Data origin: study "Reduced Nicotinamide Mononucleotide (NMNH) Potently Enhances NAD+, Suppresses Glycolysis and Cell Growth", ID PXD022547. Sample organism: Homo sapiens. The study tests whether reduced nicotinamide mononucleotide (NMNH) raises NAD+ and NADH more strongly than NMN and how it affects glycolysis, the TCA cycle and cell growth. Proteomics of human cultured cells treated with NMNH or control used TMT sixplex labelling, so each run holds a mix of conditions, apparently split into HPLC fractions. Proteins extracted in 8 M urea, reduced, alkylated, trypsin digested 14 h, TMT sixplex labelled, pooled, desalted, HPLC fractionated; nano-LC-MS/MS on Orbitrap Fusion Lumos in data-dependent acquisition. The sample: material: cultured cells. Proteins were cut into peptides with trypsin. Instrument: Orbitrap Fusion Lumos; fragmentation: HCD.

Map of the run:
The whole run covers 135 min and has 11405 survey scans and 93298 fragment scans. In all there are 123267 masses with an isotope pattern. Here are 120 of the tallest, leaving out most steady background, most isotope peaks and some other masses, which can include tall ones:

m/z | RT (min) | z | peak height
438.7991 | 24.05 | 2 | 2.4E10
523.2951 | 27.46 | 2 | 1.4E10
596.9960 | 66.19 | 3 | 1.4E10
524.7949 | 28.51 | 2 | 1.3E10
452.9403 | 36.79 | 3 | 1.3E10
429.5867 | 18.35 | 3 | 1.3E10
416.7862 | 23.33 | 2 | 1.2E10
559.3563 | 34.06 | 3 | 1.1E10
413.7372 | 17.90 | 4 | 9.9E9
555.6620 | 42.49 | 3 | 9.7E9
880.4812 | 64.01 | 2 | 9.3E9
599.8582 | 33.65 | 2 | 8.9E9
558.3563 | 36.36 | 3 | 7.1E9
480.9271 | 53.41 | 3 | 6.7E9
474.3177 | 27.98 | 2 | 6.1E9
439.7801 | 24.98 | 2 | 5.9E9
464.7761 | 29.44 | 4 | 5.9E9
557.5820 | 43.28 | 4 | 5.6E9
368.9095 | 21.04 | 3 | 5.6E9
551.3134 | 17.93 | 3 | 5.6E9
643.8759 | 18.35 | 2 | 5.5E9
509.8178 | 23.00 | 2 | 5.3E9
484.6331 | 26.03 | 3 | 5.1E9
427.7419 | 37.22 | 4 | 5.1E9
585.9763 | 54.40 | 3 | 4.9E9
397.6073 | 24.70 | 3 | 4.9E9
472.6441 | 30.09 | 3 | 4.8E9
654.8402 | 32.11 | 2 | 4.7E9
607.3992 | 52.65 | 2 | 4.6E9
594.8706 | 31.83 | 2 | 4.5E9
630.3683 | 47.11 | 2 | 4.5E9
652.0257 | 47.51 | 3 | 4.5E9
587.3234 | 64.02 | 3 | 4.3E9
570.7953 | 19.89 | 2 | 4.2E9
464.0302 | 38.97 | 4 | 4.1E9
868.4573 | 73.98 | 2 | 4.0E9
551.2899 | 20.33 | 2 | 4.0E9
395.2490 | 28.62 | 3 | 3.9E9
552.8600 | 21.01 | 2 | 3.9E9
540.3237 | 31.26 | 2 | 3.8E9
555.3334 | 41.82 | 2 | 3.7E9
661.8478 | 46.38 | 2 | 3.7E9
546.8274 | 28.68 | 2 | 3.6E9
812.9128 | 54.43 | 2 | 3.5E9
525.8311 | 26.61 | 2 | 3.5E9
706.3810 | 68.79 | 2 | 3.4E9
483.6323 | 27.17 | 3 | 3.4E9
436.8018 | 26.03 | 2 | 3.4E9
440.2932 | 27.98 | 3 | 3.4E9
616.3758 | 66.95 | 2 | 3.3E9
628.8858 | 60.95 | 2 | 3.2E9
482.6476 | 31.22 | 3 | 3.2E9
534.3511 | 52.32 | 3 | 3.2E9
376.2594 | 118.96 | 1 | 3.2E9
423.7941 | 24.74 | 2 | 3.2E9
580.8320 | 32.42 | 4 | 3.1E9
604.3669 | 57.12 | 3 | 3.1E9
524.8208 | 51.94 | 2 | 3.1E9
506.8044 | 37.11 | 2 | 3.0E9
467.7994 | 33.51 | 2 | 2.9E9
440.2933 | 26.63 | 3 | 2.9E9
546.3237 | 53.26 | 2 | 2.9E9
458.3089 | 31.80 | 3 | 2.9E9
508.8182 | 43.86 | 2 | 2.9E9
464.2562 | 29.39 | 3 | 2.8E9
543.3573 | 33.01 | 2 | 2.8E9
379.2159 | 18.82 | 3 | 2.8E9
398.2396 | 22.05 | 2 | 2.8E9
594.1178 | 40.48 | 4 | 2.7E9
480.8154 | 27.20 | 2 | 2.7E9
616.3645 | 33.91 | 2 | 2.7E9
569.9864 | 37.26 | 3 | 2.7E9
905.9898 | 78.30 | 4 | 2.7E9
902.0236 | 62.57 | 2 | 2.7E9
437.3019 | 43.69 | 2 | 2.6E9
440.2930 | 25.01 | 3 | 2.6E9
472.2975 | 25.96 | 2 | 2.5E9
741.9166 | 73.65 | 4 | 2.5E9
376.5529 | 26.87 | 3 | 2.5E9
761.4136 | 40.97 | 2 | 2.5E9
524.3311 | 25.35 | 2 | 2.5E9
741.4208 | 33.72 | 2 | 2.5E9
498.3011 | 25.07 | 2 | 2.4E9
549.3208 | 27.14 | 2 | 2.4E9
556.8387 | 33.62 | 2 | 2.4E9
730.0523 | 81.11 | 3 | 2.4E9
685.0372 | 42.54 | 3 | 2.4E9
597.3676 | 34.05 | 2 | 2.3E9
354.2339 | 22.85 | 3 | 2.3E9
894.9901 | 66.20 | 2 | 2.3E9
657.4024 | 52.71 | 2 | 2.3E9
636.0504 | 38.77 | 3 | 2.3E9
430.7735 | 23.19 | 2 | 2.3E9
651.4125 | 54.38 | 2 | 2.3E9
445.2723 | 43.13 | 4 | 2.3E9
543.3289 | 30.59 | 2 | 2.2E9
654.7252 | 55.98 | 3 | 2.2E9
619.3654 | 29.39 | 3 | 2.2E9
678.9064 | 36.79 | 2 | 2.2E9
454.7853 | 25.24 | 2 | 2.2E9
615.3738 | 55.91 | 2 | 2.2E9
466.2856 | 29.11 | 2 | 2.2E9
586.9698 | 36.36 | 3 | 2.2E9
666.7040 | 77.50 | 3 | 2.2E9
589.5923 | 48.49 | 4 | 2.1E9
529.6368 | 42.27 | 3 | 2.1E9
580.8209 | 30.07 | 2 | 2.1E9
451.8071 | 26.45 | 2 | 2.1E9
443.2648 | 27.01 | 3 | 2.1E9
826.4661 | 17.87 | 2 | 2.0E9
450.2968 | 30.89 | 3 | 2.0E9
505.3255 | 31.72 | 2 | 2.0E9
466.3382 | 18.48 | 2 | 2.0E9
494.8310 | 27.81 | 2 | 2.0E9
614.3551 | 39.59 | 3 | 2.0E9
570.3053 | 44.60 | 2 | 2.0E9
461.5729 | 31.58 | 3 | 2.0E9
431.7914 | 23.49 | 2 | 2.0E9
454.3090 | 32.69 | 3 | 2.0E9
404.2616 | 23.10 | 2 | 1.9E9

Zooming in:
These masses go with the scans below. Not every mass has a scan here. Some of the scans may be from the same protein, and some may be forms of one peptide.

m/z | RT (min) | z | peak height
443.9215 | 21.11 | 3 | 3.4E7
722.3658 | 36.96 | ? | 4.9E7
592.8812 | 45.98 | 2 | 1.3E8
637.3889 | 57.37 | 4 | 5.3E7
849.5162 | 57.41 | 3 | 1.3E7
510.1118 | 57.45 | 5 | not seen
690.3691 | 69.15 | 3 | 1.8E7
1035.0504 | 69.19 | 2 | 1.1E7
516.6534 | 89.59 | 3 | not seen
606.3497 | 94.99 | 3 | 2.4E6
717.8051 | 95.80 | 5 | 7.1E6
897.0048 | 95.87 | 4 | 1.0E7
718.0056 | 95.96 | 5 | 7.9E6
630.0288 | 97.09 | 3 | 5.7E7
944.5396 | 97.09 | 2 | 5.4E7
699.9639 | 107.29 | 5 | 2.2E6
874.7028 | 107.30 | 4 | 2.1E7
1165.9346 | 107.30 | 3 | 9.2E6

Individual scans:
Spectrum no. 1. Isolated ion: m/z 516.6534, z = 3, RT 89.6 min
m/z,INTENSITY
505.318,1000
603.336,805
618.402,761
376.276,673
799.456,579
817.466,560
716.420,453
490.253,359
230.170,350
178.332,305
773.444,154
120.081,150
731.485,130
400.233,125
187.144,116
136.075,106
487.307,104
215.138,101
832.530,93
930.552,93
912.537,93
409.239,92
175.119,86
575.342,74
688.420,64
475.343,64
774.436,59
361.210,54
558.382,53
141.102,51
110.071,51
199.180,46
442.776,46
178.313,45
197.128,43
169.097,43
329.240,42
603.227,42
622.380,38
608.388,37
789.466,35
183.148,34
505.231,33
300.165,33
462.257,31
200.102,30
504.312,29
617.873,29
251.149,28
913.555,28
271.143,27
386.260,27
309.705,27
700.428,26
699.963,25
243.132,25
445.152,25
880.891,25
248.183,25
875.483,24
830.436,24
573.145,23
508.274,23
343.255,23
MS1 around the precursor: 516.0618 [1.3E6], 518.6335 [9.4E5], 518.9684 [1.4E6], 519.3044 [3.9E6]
Identified fragments: y_1 +K(tmt) (376.28); y_2 +E (505.32); y_3 +L (618.40); y_3^2 (309.71); y_4 +I (731.49); y_5 +T (832.53); b_1 +(tmt)-M (361.21); b_2 +E (490.25); b_3 +L (603.34); b_4 +I (716.42); b_5 +T (817.47); b_6 +I (930.55); y_2-18 (487.31); b_5-18 (799.46); b_6-18 (912.54); a_2 (462.26); a_3 (575.34); int. IT-28 (187.14); int. IT-18 (197.13); int. IT (215.14); int. EL (243.13); whole tag (230.17)
Proposed peptide: (tmt)-MELITILEK(tmt)
Confidence: 0.99
Could also be: nothing close
From: Importin subunit beta-1 (KPNB1, Q14974)

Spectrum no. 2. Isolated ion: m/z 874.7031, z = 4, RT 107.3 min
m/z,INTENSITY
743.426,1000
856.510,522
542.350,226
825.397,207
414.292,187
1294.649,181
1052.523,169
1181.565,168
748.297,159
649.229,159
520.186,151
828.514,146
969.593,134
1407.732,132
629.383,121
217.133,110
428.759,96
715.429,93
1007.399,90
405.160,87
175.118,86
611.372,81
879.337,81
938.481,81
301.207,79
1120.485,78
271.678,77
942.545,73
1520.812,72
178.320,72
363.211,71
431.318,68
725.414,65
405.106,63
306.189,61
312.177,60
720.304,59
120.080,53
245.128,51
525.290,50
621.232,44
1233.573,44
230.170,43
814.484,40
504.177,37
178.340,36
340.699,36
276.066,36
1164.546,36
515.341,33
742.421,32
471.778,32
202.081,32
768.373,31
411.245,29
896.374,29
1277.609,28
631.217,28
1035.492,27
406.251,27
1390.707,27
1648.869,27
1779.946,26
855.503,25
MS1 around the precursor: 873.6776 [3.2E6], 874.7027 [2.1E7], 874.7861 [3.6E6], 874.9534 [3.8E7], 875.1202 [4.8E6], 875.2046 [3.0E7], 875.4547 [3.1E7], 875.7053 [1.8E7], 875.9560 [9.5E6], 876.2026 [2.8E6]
Identified fragments: y_1 +R (175.12); y_2 +H (312.18); y_3 +V (411.25); y_4 +N (525.29); y_6 +NE (768.37); y_7 +G (825.40); y_8 +L (938.48); y_9 +N (1052.52); y_10 +E (1181.57); y_11 +L (1294.65); y_12 +L (1407.73); y_13 +L (1520.81); y_14 +Q (1648.87); b_1 +(tmt)-A (301.21); b_2 +L (414.29); b_3 +Q (542.35); b_4 +S (629.38); b_5 +N (743.43); b_6 +I (856.51); b_7 +I (969.59); y_9-17 (1035.49); y_10-17 (1164.55); y_12-17 (1390.71); b_4-18 (611.37); b_5-18 (725.41); a_5 (715.43); a_6 (828.51); int. SN (202.08); int. PF-28 (217.13); int. PF (245.13); int. C(cam)D (276.07); int. C(cam)DE (405.11); int. PFC(cam) (405.16); int. C(cam)DEV (504.18); int. PFC(cam)D (520.19); int. PFC(cam)DE (649.23); int. PFC(cam)DEV (748.30); F immonium (120.08); whole tag (230.17)
Proposed peptide: (tmt)-ALQSNIIPFC(cam)DEVMQLLLENLGNENVHR
Confidence: 0.99
Could also be: nothing close
From: Importin subunit beta-1 (KPNB1, Q14974)

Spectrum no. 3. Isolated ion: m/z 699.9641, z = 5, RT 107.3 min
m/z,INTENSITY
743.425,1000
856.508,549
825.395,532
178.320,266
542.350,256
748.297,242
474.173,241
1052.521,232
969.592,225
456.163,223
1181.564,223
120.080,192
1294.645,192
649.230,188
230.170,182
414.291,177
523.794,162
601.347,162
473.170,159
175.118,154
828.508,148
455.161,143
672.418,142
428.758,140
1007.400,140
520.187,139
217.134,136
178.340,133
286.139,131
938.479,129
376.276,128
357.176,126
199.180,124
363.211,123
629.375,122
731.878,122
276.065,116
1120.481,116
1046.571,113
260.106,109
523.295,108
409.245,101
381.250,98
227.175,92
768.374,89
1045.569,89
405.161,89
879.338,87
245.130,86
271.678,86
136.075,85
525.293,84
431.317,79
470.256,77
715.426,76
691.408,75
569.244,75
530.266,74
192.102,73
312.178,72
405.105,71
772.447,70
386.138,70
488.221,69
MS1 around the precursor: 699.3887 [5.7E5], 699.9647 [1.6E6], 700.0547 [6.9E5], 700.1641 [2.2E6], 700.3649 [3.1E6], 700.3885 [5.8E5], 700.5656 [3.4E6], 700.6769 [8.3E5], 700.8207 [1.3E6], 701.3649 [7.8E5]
The same neutral mass as scan 2, in a different charge state and at about the same time. Recurring here: that scan's y_2, y_4, y_6, y_7, y_8, y_9, y_10 and y_11.
Identified fragments: y_1 +R (175.12); y_2 +H (312.18); y_4 +NV (525.29); y_6 +NE (768.37); y_7 +G (825.40); y_8 +L (938.48); y_9 +N (1052.52); y_10 +E (1181.56); y_11 +L (1294.65); b_2 +(tmt)-AL (414.29); b_3 +Q (542.35); b_5 +SN (743.43); b_6 +I (856.51); b_7 +I (969.59); a_5 (715.43); a_6 (828.51); int. II-28 (199.18); int. PF-28 (217.13); int. II (227.18); int. PF (245.13); int. MQ (260.11); int. C(cam)D (276.07); int. LEN (357.18); int. C(cam)DE (405.11); int. PFC(cam) (405.16); int. PFC(cam)D (520.19); int. PFC(cam)DE (649.23); int. PFC(cam)DEV (748.30); F immonium (120.08); whole tag (230.17)
Proposed peptide: (tmt)-ALQSNIIPFC(cam)DEVMQLLLENLGNENVHR
Confidence: 0.99
Could also be: nothing close
From: Importin subunit beta-1 (KPNB1, Q14974)

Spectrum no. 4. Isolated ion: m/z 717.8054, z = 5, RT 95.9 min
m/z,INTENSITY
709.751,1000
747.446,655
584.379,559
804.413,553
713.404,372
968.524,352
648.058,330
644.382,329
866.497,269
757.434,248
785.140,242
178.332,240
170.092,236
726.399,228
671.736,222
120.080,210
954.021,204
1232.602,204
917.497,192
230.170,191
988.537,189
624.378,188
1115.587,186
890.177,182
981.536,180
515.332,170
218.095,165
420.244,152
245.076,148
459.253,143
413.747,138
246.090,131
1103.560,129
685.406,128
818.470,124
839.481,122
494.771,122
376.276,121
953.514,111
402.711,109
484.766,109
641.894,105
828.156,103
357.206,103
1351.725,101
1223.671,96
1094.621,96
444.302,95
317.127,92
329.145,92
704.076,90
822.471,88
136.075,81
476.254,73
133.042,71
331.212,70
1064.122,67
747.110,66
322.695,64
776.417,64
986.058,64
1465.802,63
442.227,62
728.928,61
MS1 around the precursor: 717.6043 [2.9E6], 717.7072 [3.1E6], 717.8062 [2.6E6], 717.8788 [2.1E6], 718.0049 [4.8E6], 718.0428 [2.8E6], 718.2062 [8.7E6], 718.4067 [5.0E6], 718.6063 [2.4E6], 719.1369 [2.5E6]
Identified fragments: y_1 +K(tmt) (376.28); y_6^2 (584.38); y_7^2 +N(deam) (641.89); y_8^2 +S (685.41); y_9^2 +S (728.93); y_10^2 +G (757.43); y_11^3 +K(tmt) (624.38); y_12^3 +A (648.06); y_13^3 +A (671.74); y_14^2 +N (1064.12); y_14^3 (709.75); y_15^3 +I (747.45); y_16^3 +L (785.14); y_17^3 +E (828.16); y_18^3 +D (866.50); y_19^3 +A (890.18); b_2 +(tmt)-TI (444.30); b_4 +AE (644.38); b_5 +C(cam) (804.41); b_6 +L (917.50); b_7 +A (988.54); b_8 +D (1103.56); b_9 +E (1232.60); a_5 (776.42); int. DE (245.08); C(cam) immonium (133.04); Y immonium (136.08); whole tag (230.17)
Proposed peptide: (tmt)-TIAEC(cam)LADELINAAK(tmt)GSSN(deam)SYAIK(tmt)K(tmt)
Confidence: 0.95
Could also be: nothing close
From: Small ribosomal subunit protein uS7 (RPS5, P46782)

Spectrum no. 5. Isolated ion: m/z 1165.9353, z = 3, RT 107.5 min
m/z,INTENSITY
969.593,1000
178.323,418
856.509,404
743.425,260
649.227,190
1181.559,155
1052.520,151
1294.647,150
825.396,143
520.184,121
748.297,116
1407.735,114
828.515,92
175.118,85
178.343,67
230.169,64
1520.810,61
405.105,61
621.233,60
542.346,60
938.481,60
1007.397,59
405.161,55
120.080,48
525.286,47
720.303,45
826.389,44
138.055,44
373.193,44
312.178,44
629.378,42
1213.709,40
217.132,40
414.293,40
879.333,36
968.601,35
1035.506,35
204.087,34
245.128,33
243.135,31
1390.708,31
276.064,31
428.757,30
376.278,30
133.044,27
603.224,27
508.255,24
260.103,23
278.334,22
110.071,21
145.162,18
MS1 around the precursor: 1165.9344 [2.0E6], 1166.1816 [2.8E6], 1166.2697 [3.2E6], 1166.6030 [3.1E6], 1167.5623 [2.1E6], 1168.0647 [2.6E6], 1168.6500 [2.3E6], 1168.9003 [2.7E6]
The same neutral mass as scan 3, at another charge and at about the same time. Shared peaks include scan 3's y_1, y_2, y_4, y_7, y_8, y_9, y_10 and y_11.
Identified fragments: y_1 +R (175.12); y_2 +H (312.18); y_4 +NV (525.29); y_7 +GNE (825.40); y_8 +L (938.48); y_9 +N (1052.52); y_10 +E (1181.56); y_11 +L (1294.65); y_12 +L (1407.74); y_13 +L (1520.81); b_2 +(tmt)-AL (414.29); b_3 +Q (542.35); b_4 +S (629.38); b_5 +N (743.43); b_6 +I (856.51); b_7 +I (969.59); b_9 +PF (1213.71); y_4-17 (508.26); y_9-17 (1035.51); y_12-17 (1390.71); a_6 (828.52); int. PF-28 (217.13); int. LE (243.14); int. PF (245.13); int. C(cam)D (276.06); int. C(cam)DE (405.11); int. PFC(cam) (405.16); int. PFC(cam)D (520.18); int. PFC(cam)DE (649.23); int. PFC(cam)DEV (748.30); H immonium (110.07); F immonium (120.08); C(cam) immonium (133.04); whole tag (230.17)
Proposed peptide: (tmt)-ALQSNIIPFC(cam)DEVMQLLLENLGNENVHR
Confidence: 0.99
Could also be: nothing close
From: Importin subunit beta-1 (KPNB1, Q14974)

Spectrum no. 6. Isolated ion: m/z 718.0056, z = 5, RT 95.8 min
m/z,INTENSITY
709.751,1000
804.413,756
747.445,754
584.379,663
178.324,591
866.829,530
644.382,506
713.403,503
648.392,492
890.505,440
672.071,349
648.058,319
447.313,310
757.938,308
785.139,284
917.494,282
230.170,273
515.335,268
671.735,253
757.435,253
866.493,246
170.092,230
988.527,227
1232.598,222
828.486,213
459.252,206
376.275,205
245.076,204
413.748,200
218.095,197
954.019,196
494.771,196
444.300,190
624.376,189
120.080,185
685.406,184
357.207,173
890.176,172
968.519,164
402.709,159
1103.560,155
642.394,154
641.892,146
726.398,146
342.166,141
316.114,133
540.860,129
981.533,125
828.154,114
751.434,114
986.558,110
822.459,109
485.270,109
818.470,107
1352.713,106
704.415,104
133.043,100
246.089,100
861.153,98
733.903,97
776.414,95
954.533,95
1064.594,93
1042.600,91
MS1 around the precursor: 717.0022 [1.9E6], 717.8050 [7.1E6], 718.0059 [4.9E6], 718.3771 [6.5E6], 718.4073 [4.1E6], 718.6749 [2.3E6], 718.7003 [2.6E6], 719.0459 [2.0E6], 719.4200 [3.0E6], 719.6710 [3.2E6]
Identified fragments: y_1 +K(tmt) (376.28); y_5^2 (540.86); y_6^2 +S (584.38); y_7^2 +N(deam) (641.89); y_8^2 +S (685.41); y_10^2 +GS (757.44); y_11^3 +K(tmt) (624.38); y_12^3 +A (648.06); y_13^3 +A (671.74); y_14^3 +N (709.75); y_15^3 +I (747.45); y_16^3 +L (785.14); y_17^3 +E (828.15); y_18^3 +D (866.49); y_19^3 +A (890.18); b_2 +(tmt)-TI (444.30); b_3 +A (515.34); b_4 +E (644.38); b_5 +C(cam) (804.41); b_6 +L (917.49); b_7 +A (988.53); b_8 +D (1103.56); b_9 +E (1232.60); a_5 (776.41); int. DE (245.08); int. ADE (316.11); C(cam) immonium (133.04); whole tag (230.17); y_7^2 isotope (642.39); y_12^3 isotope (648.39); y_13^3 isotope (672.07); y_10^2 isotope (757.94); y_17^3 isotope (828.49); y_18^3 isotope (866.83); y_19^3 isotope (890.51)
Proposed peptide: (tmt)-TIAEC(cam)LADELINAAK(tmt)GSSN(deam)SYAIK(tmt)K(tmt) as its M+1 isotope
Confidence: 0.90
Could also be: nothing close
From: Small ribosomal subunit protein uS7 (RPS5, P46782)

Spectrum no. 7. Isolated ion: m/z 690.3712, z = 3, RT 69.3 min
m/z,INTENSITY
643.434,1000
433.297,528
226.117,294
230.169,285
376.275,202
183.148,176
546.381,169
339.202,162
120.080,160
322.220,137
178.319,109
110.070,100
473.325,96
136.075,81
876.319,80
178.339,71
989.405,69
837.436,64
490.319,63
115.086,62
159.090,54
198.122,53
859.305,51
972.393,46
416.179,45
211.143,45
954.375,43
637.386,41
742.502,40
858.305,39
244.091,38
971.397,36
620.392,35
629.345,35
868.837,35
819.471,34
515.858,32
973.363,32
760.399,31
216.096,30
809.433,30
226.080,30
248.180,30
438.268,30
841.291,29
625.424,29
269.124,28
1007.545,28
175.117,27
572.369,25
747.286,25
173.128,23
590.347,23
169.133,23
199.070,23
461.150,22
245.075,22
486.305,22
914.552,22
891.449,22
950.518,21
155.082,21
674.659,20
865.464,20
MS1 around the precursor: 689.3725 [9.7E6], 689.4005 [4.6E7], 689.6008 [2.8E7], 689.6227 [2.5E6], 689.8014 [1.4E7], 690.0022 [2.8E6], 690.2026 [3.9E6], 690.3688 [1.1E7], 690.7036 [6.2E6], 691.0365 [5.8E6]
Identified fragments: y_1 +K(tmt) (376.28); y_2 +G (433.30); y_3 +I (546.38); y_4 +P (643.43); y_4^2 (322.22); y_5 +V (742.50); b_4 (416.18); b_8 (876.32); b_9 +I (989.41); y_4-18 (625.42); b_2-18 (155.08); b_3-18 (269.12); b_8-18 (858.31); b_9-18 (971.40); int. IP-28 (183.15); int. PQ-28 (198.12); int. IP (211.14); int. TN (216.10); int. NE-18 (226.08); int. PQ (226.12); int. NE (244.09); int. ED (245.08); int. IPQ (339.20); int. PQLV (438.27); int. ESED (461.15); whole tag (230.17)
Proposed peptide: ATNESEDEIPQLVPIGK(tmt)
Confidence: 0.99
Could also be: nothing close
From: Ribosomal L1 domain-containing protein 1 (RSL1D1, O76021)

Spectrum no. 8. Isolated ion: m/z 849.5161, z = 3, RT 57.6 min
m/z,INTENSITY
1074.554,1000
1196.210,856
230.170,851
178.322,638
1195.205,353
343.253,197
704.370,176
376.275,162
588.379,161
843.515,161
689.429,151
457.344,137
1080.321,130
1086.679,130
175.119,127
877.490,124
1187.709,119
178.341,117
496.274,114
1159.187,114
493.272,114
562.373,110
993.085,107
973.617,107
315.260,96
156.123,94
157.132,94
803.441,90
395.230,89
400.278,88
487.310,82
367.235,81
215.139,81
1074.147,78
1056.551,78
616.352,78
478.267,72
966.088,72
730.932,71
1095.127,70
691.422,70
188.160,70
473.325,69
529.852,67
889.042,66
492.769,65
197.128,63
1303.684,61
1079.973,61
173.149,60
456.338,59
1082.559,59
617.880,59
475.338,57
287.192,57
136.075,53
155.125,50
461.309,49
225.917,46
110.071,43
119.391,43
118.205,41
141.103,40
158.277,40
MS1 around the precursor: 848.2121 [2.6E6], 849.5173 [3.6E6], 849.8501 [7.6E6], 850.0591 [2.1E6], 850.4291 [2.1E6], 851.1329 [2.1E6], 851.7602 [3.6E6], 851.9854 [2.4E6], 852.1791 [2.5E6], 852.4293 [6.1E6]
Identified fragments: y_1 +K(tmt) (376.28); y_2 +V (475.34); y_3 +S (562.37); y_4 +E (691.42); y_5 +W (877.49); y_6^2 +K(tmt) (617.88); y_8^2 +PE (730.93); y_10^2 +K(tmt)L (966.09); y_12^2 +SE (1074.15); b_1 +(tmt)-G (287.19); b_2 +L (400.28); b_3 +S (487.31); b_4 +E (616.35); b_5 +K(tmt) (973.62); b_6 +L (1086.68); b_11^2 (993.09); precursor-18^3 (843.52); whole tag (230.17)
Proposed peptide: (tmt)-GLSEK(tmt)LPEK(tmt)WESVK(tmt)
Confidence: 0.99
Could also be: nothing close
From: Ribosomal L1 domain-containing protein 1 (RSL1D1, O76021)

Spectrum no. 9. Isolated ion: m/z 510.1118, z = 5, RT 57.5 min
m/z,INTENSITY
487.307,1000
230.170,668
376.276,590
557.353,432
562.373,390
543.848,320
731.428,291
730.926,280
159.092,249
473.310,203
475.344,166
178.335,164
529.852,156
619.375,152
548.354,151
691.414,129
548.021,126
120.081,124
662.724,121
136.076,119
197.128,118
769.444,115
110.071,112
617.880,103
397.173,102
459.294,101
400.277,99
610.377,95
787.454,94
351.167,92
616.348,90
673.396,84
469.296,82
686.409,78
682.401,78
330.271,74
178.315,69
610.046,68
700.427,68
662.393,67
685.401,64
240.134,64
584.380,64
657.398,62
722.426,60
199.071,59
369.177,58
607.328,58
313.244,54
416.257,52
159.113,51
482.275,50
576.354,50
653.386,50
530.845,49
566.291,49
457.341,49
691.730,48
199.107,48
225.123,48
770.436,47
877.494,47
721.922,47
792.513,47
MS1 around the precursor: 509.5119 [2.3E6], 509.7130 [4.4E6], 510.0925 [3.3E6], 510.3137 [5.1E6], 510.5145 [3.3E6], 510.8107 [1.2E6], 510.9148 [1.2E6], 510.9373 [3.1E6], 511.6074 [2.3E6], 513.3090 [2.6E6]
Same neutral mass as scan 8, at another charge and at about the same time. Recurring here: that scan's b_4, y_1, y_2, y_3, y_4, y_5, y_6^2 and y_8^2.
Identified fragments: y_1 +K(tmt) (376.28); y_2 +V (475.34); y_3 +S (562.37); y_4 +E (691.41); y_5 +W (877.49); y_6^2 +K(tmt) (617.88); y_7^2 +E (682.40); y_8^2 +P (730.93); b_2 +(tmt)-GL (400.28); b_3 +S (487.31); b_4 +E (616.35); b_6^2 +K(tmt)L (543.85); b_9^3 +PEK(tmt) (557.35); b_10^3 +W (619.38); b_11^3 +E (662.39); y_8-18^2 (721.92); b_3-18 (469.30); int. PEK(tmt)W (770.44); W immonium (159.09); whole tag (230.17); b_11^3 isotope (662.72); y_8-18^2 isotope (722.43); y_8^2 isotope (731.43)
Proposed peptide: (tmt)-GLSEK(tmt)LPEK(tmt)WESVK(tmt)
Confidence: 0.99
Could also be: nothing close
From: Ribosomal L1 domain-containing protein 1 (RSL1D1, O76021)

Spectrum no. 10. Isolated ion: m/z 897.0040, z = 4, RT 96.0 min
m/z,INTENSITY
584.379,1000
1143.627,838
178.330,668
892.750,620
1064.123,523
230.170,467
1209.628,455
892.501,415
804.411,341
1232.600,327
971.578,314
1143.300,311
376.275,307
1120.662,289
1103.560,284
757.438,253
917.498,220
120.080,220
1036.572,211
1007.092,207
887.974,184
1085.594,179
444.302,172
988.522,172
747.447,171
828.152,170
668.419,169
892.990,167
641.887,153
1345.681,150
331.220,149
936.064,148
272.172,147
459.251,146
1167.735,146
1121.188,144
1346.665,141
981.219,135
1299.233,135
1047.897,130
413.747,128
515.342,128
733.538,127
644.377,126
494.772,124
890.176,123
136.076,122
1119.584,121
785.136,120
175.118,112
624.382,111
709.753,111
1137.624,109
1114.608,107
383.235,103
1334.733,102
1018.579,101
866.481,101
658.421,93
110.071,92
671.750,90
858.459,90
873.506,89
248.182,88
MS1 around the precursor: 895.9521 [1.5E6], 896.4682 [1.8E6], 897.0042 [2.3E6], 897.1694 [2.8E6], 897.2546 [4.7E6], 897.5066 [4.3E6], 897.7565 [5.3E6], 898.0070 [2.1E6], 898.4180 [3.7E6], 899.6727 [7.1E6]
Same neutral mass as scan 4, at another charge and at about the same time. The peaks in common include scan 4's y_13^3, y_14^2, y_14^3, y_15^3, y_16^3, y_17^3, y_18^3 and y_19^3.
Identified fragments: y_1 +K(tmt) (376.28); y_2 +K(tmt) (733.54); y_6 (1167.74); y_6^2 (584.38); y_7^2 +N(deam) (641.89); y_10^2 +GSS (757.44); y_11^2 +K(tmt) (936.06); y_11^3 (624.38); y_12^2 +A (971.58); y_13^2 +A (1007.09); y_13^3 (671.75); y_14^2 +N (1064.12); y_14^3 (709.75); y_15^2 +I (1120.66); y_15^3 (747.45); y_16^3 +L (785.14); y_17^3 +E (828.15); y_18^2 +D (1299.23); y_18^3 (866.48); y_19^3 +A (890.18); y_21^3 +C(cam)L (981.22); y_23^3 +AE (1047.90); y_24^3 +I (1085.59); b_1 +(tmt)-T (331.22); b_2 +I (444.30); b_3 +A (515.34); b_4 +E (644.38); b_5 +C(cam) (804.41); b_6 +L (917.50); b_7 +A (988.52); b_8 +D (1103.56); b_9 +E (1232.60); b_10 +L (1345.68); b_15^2 (1036.57); b_19^2 (1209.63); b_18-17^2 (1143.63); precursor-18^4 (892.50); precursor-17^4 (892.75); Y immonium (136.08); whole tag (230.17)
Proposed peptide: (tmt)-TIAEC(cam)LADELINAAK(tmt)GSSN(deam)SYAIK(tmt)K(tmt)
Confidence: 0.99
Could also be: nothing close
From: Small ribosomal subunit protein uS7 (RPS5, P46782)

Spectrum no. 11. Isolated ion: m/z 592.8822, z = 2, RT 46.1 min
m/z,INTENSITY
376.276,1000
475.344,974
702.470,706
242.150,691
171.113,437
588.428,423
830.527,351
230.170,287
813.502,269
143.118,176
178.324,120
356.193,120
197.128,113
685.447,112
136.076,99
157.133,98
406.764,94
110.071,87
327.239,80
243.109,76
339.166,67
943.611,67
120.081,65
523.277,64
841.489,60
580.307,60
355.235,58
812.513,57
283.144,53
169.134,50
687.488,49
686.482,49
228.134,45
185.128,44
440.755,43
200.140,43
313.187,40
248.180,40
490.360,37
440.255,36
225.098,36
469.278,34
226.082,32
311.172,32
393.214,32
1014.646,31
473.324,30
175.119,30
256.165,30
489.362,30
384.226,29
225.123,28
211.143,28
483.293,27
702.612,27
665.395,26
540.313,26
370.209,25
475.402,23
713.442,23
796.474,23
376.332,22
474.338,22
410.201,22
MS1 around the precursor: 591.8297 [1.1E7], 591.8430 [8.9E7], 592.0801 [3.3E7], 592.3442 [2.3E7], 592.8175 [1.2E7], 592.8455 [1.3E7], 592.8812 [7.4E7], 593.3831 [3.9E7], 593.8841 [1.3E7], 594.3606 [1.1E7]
Identified fragments: y_1 +K(tmt) (376.28); y_2 +V (475.34); y_3 +L (588.43); y_4 +N (702.47); y_5 +Q (830.53); y_6 +L (943.61); y_7 +A (1014.65); b_2 +VA (171.11); b_3 +A (242.15); b_4 +L (355.24); b_5 +Q (483.29); y_4-17 (685.45); y_5-17 (813.50); b_6-17 (580.31); a_2 (143.12); a_4 (327.24); int. AL-28 (157.13); int. AL (185.13); int. NL-28 (200.14); int. NL (228.13); int. QN (243.11); int. AAL (256.17); int. ALQ (313.19); int. LQN (356.19); int. AALQ (384.23); int. LQNL (469.28); whole tag (230.17)
Proposed peptide: VAALQNLVK(tmt)
Confidence: 0.99
Could also be: nothing close
From: Importin subunit beta-1 (KPNB1, Q14974)

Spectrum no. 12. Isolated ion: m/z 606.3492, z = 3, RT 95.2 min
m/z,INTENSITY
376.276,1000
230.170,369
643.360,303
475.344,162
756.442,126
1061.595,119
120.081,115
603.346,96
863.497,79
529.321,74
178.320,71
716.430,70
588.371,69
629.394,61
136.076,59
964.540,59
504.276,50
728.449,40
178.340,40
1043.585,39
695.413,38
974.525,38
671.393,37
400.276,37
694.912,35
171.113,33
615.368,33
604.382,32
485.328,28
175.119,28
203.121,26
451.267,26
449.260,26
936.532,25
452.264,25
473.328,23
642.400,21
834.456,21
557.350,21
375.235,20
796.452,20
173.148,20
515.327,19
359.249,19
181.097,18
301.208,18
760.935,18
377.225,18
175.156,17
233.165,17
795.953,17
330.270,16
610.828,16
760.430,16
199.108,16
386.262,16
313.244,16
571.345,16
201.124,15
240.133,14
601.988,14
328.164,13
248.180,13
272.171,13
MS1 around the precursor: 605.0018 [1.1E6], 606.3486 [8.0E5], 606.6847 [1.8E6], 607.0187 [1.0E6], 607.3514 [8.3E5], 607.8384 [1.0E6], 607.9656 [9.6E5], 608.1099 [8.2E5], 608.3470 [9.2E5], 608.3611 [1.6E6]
Identified fragments: y_1 +R (175.12); y_3 +LS (375.24); y_4 +E (504.28); y_5 +V (603.35); y_6 +L (716.43); y_7 +F (863.50); y_8 +T (964.54); y_9 +P (1061.60); b_1 +(tmt)-A (301.21); b_2 +V (400.28); b_3 +E (529.32); b_4 +N (643.36); b_5 +L (756.44); y_9-18 (1043.59); b_7-18 (936.53); a_4 (615.37); a_5 (728.45); F immonium (120.08); whole tag (230.17)
Proposed peptide: (tmt)-AVENLPTFLVELSR
Confidence: 0.99
Could also be: nothing close
From: Importin subunit beta-1 (KPNB1, Q14974)

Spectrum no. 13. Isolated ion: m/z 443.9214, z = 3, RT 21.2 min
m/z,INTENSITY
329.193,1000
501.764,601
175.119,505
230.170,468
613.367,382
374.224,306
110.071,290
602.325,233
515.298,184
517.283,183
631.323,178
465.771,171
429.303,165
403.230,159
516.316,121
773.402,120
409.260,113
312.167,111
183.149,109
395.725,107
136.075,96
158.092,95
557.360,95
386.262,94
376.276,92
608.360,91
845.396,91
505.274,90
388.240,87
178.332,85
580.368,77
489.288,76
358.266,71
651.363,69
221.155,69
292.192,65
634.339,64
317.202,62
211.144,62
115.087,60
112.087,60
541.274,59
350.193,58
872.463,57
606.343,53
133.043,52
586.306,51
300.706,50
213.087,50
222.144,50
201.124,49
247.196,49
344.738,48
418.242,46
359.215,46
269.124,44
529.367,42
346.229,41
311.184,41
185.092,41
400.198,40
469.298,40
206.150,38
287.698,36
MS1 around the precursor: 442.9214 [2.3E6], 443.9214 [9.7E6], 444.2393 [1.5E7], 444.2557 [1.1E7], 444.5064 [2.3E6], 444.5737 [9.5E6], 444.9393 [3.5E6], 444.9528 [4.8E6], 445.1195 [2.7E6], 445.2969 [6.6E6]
Identified fragments: y_1 +R (175.12); y_3 +VE (403.23); y_4 +I (516.32); y_5 +P (613.37); y_6 +C(cam) (773.40); b_2 +K(tmt)A (429.30); b_3 +Q (557.36); y_1-17 (158.09); b_2-18^2 (206.15); b_4-18^2 (350.19); a_3 (529.37); R-17 immonium (112.09); C(cam) immonium (133.04); whole tag (230.17)
Proposed peptide: K(tmt)AQC(cam)PIVER
Confidence: 0.85
Could also be: (tmt)-KAQC(cam)PIVER (confidence 0.10)
From: Small ribosomal subunit protein uS7 (RPS5, P46782)

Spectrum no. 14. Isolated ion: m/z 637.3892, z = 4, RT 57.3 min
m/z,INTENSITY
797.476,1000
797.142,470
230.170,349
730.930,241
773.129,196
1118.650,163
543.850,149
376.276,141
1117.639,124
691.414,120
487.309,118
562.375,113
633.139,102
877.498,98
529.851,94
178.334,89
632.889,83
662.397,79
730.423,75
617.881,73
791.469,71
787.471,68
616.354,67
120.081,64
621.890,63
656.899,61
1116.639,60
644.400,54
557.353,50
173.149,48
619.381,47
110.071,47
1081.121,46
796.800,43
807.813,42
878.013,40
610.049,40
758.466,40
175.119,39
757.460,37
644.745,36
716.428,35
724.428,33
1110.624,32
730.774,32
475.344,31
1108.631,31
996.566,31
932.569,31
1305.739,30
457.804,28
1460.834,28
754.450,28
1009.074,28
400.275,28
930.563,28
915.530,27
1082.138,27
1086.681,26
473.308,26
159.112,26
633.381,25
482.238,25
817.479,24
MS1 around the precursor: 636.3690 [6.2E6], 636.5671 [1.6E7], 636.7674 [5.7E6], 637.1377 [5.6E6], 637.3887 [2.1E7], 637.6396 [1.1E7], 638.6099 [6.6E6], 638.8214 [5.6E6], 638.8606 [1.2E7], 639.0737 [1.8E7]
The same neutral mass as scan 8, at another charge and at about the same time. The peaks in common include scan 8's b_4, y_1, y_2, y_3, y_4, y_5, y_6^2 and y_8^2.
Identified fragments: y_1 +K(tmt) (376.28); y_2 +V (475.34); y_3 +S (562.38); y_4 +E (691.41); y_5 +W (877.50); y_6^2 +K(tmt) (617.88); y_8^2 +PE (730.93); y_9^2 +L (787.47); y_10^3 +K(tmt) (644.40); y_12^3 +SE (716.43); b_2 +(tmt)-GL (400.28); b_3 +S (487.31); b_4 +E (616.35); b_6^2 +K(tmt)L (543.85); b_8^2 +PE (656.90); b_9^3 +K(tmt) (557.35); b_10^3 +W (619.38); b_11^3 +E (662.40); b_13^3 +SV (724.43); precursor-18^4 (632.89); precursor-17^4 (633.14); whole tag (230.17)
Proposed peptide: (tmt)-GLSEK(tmt)LPEK(tmt)WESVK(tmt)
Confidence: 0.99
Could also be: nothing close
From: Ribosomal L1 domain-containing protein 1 (RSL1D1, O76021)

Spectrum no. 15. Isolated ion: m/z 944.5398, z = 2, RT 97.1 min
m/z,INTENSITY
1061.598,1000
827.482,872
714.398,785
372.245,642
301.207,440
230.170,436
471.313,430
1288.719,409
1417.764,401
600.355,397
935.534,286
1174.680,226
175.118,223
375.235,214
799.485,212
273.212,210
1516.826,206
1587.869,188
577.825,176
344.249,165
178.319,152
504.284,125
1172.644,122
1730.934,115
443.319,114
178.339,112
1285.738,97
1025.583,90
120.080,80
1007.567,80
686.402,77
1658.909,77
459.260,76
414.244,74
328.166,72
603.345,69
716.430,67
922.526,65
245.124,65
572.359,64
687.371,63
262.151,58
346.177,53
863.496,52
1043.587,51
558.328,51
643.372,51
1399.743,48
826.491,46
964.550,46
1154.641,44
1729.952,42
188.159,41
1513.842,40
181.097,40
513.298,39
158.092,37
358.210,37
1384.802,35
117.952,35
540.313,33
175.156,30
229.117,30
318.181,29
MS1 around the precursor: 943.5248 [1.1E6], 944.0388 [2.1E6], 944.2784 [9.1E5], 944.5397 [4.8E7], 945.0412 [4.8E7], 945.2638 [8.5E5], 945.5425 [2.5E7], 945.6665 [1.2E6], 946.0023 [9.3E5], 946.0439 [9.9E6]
Against scan 12, the neutral mass is about 71.04 Da heavier. Shared peaks include scan 12's b_1, y_1, y_3, y_5, y_6, y_7, y_8 and y_9. Shifted by that mass: scan 12's b_2 to 471.31 (b_3 here), b_3 to 600.36 (b_4 here), b_4 to 714.40 (b_5 here), b_5 to 827.48 (b_6 here).
Identified fragments: y_1 +R (175.12); y_2 +S (262.15); y_3 +L (375.24); y_5 +VE (603.35); y_6 +L (716.43); y_7 +F (863.50); y_8 +T (964.55); y_9 +P (1061.60); y_10 +L (1174.68); y_11 +N (1288.72); y_12 +E (1417.76); y_13 +V (1516.83); y_14 +A (1587.87); b_1 +(tmt)-A (301.21); b_2 +A (372.25); b_3 +V (471.31); b_4 +E (600.36); b_5 +N (714.40); b_6 +L (827.48); b_8 +PT (1025.58); b_9 +F (1172.64); b_10 +L (1285.74); b_11 +V (1384.80); b_12 +E (1513.84); y_1-17 (158.09); y_2-17 (245.12); y_3-17 (358.21); y_9-18 (1043.59); b_8-18 (1007.57); b_9-18 (1154.64); a_1 (273.21); a_2 (344.25); a_3 (443.32); a_4 (572.36); a_5 (686.40); a_6 (799.49); precursor-18^2 (935.53); int. VE (229.12); int. PTF-18 (328.17); int. PTF (346.18); int. LPTF (459.26); int. PTFLV (558.33); int. PTFLVE (687.37); F immonium (120.08); whole tag (230.17)
Proposed peptide: (tmt)-AAVENLPTFLVELSR
Confidence: 0.99
Could also be: nothing close
From: Importin subunit beta-1 (KPNB1, Q14974)

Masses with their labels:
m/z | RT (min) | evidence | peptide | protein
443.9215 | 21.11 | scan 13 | K(tmt)AQC(cam)PIVER (site uncertain) | RPS5
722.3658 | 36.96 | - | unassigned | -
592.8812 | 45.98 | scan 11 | VAALQNLVK(tmt) | KPNB1
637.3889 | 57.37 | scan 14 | (tmt)-GLSEK(tmt)LPEK(tmt)WESVK(tmt) | RSL1D1
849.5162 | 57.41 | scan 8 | (tmt)-GLSEK(tmt)LPEK(tmt)WESVK(tmt) | RSL1D1
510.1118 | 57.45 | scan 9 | (tmt)-GLSEK(tmt)LPEK(tmt)WESVK(tmt) | RSL1D1
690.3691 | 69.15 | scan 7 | ATNESEDEIPQLVPIGK(tmt) | RSL1D1
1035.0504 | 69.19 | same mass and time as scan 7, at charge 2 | ATNESEDEIPQLVPIGK(tmt) | RSL1D1
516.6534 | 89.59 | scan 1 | (tmt)-MELITILEK(tmt) | KPNB1
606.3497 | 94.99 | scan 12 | (tmt)-AVENLPTFLVELSR | KPNB1
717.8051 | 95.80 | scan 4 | (tmt)-TIAEC(cam)LADELINAAK(tmt)GSSN(deam)SYAIK(tmt)K(tmt) | RPS5
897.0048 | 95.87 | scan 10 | (tmt)-TIAEC(cam)LADELINAAK(tmt)GSSN(deam)SYAIK(tmt)K(tmt) | RPS5
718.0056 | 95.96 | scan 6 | (tmt)-TIAEC(cam)LADELINAAK(tmt)GSSN(deam)SYAIK(tmt)K(tmt) as its M+1 isotope | RPS5
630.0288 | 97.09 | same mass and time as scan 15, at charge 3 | (tmt)-AAVENLPTFLVELSR | KPNB1
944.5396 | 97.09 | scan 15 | (tmt)-AAVENLPTFLVELSR | KPNB1
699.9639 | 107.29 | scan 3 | (tmt)-ALQSNIIPFC(cam)DEVMQLLLENLGNENVHR | KPNB1
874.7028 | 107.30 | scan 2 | (tmt)-ALQSNIIPFC(cam)DEVMQLLLENLGNENVHR | KPNB1
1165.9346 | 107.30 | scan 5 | (tmt)-ALQSNIIPFC(cam)DEVMQLLLENLGNENVHR | KPNB1

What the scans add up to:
- Scans 1, 2, 3, 5, 11, 12 and 15: 5 peptides of Importin subunit beta-1 (KPNB1, Q14974). These scans cover residues 1-9, 28-42, 235-243 and 680-707 of its 876 residues.
- Scans 4, 6, 10 and 13: 2 peptides of Small ribosomal subunit protein uS7 (RPS5, P46782). These scans cover residues 63-71 and 168-192 of its 204 residues.
- Scans 7, 8, 9 and 14: 2 peptides of Ribosomal L1 domain-containing protein 1 (RSL1D1, O76021). These scans cover residues 236-249 and 357-373 of its 490 residues.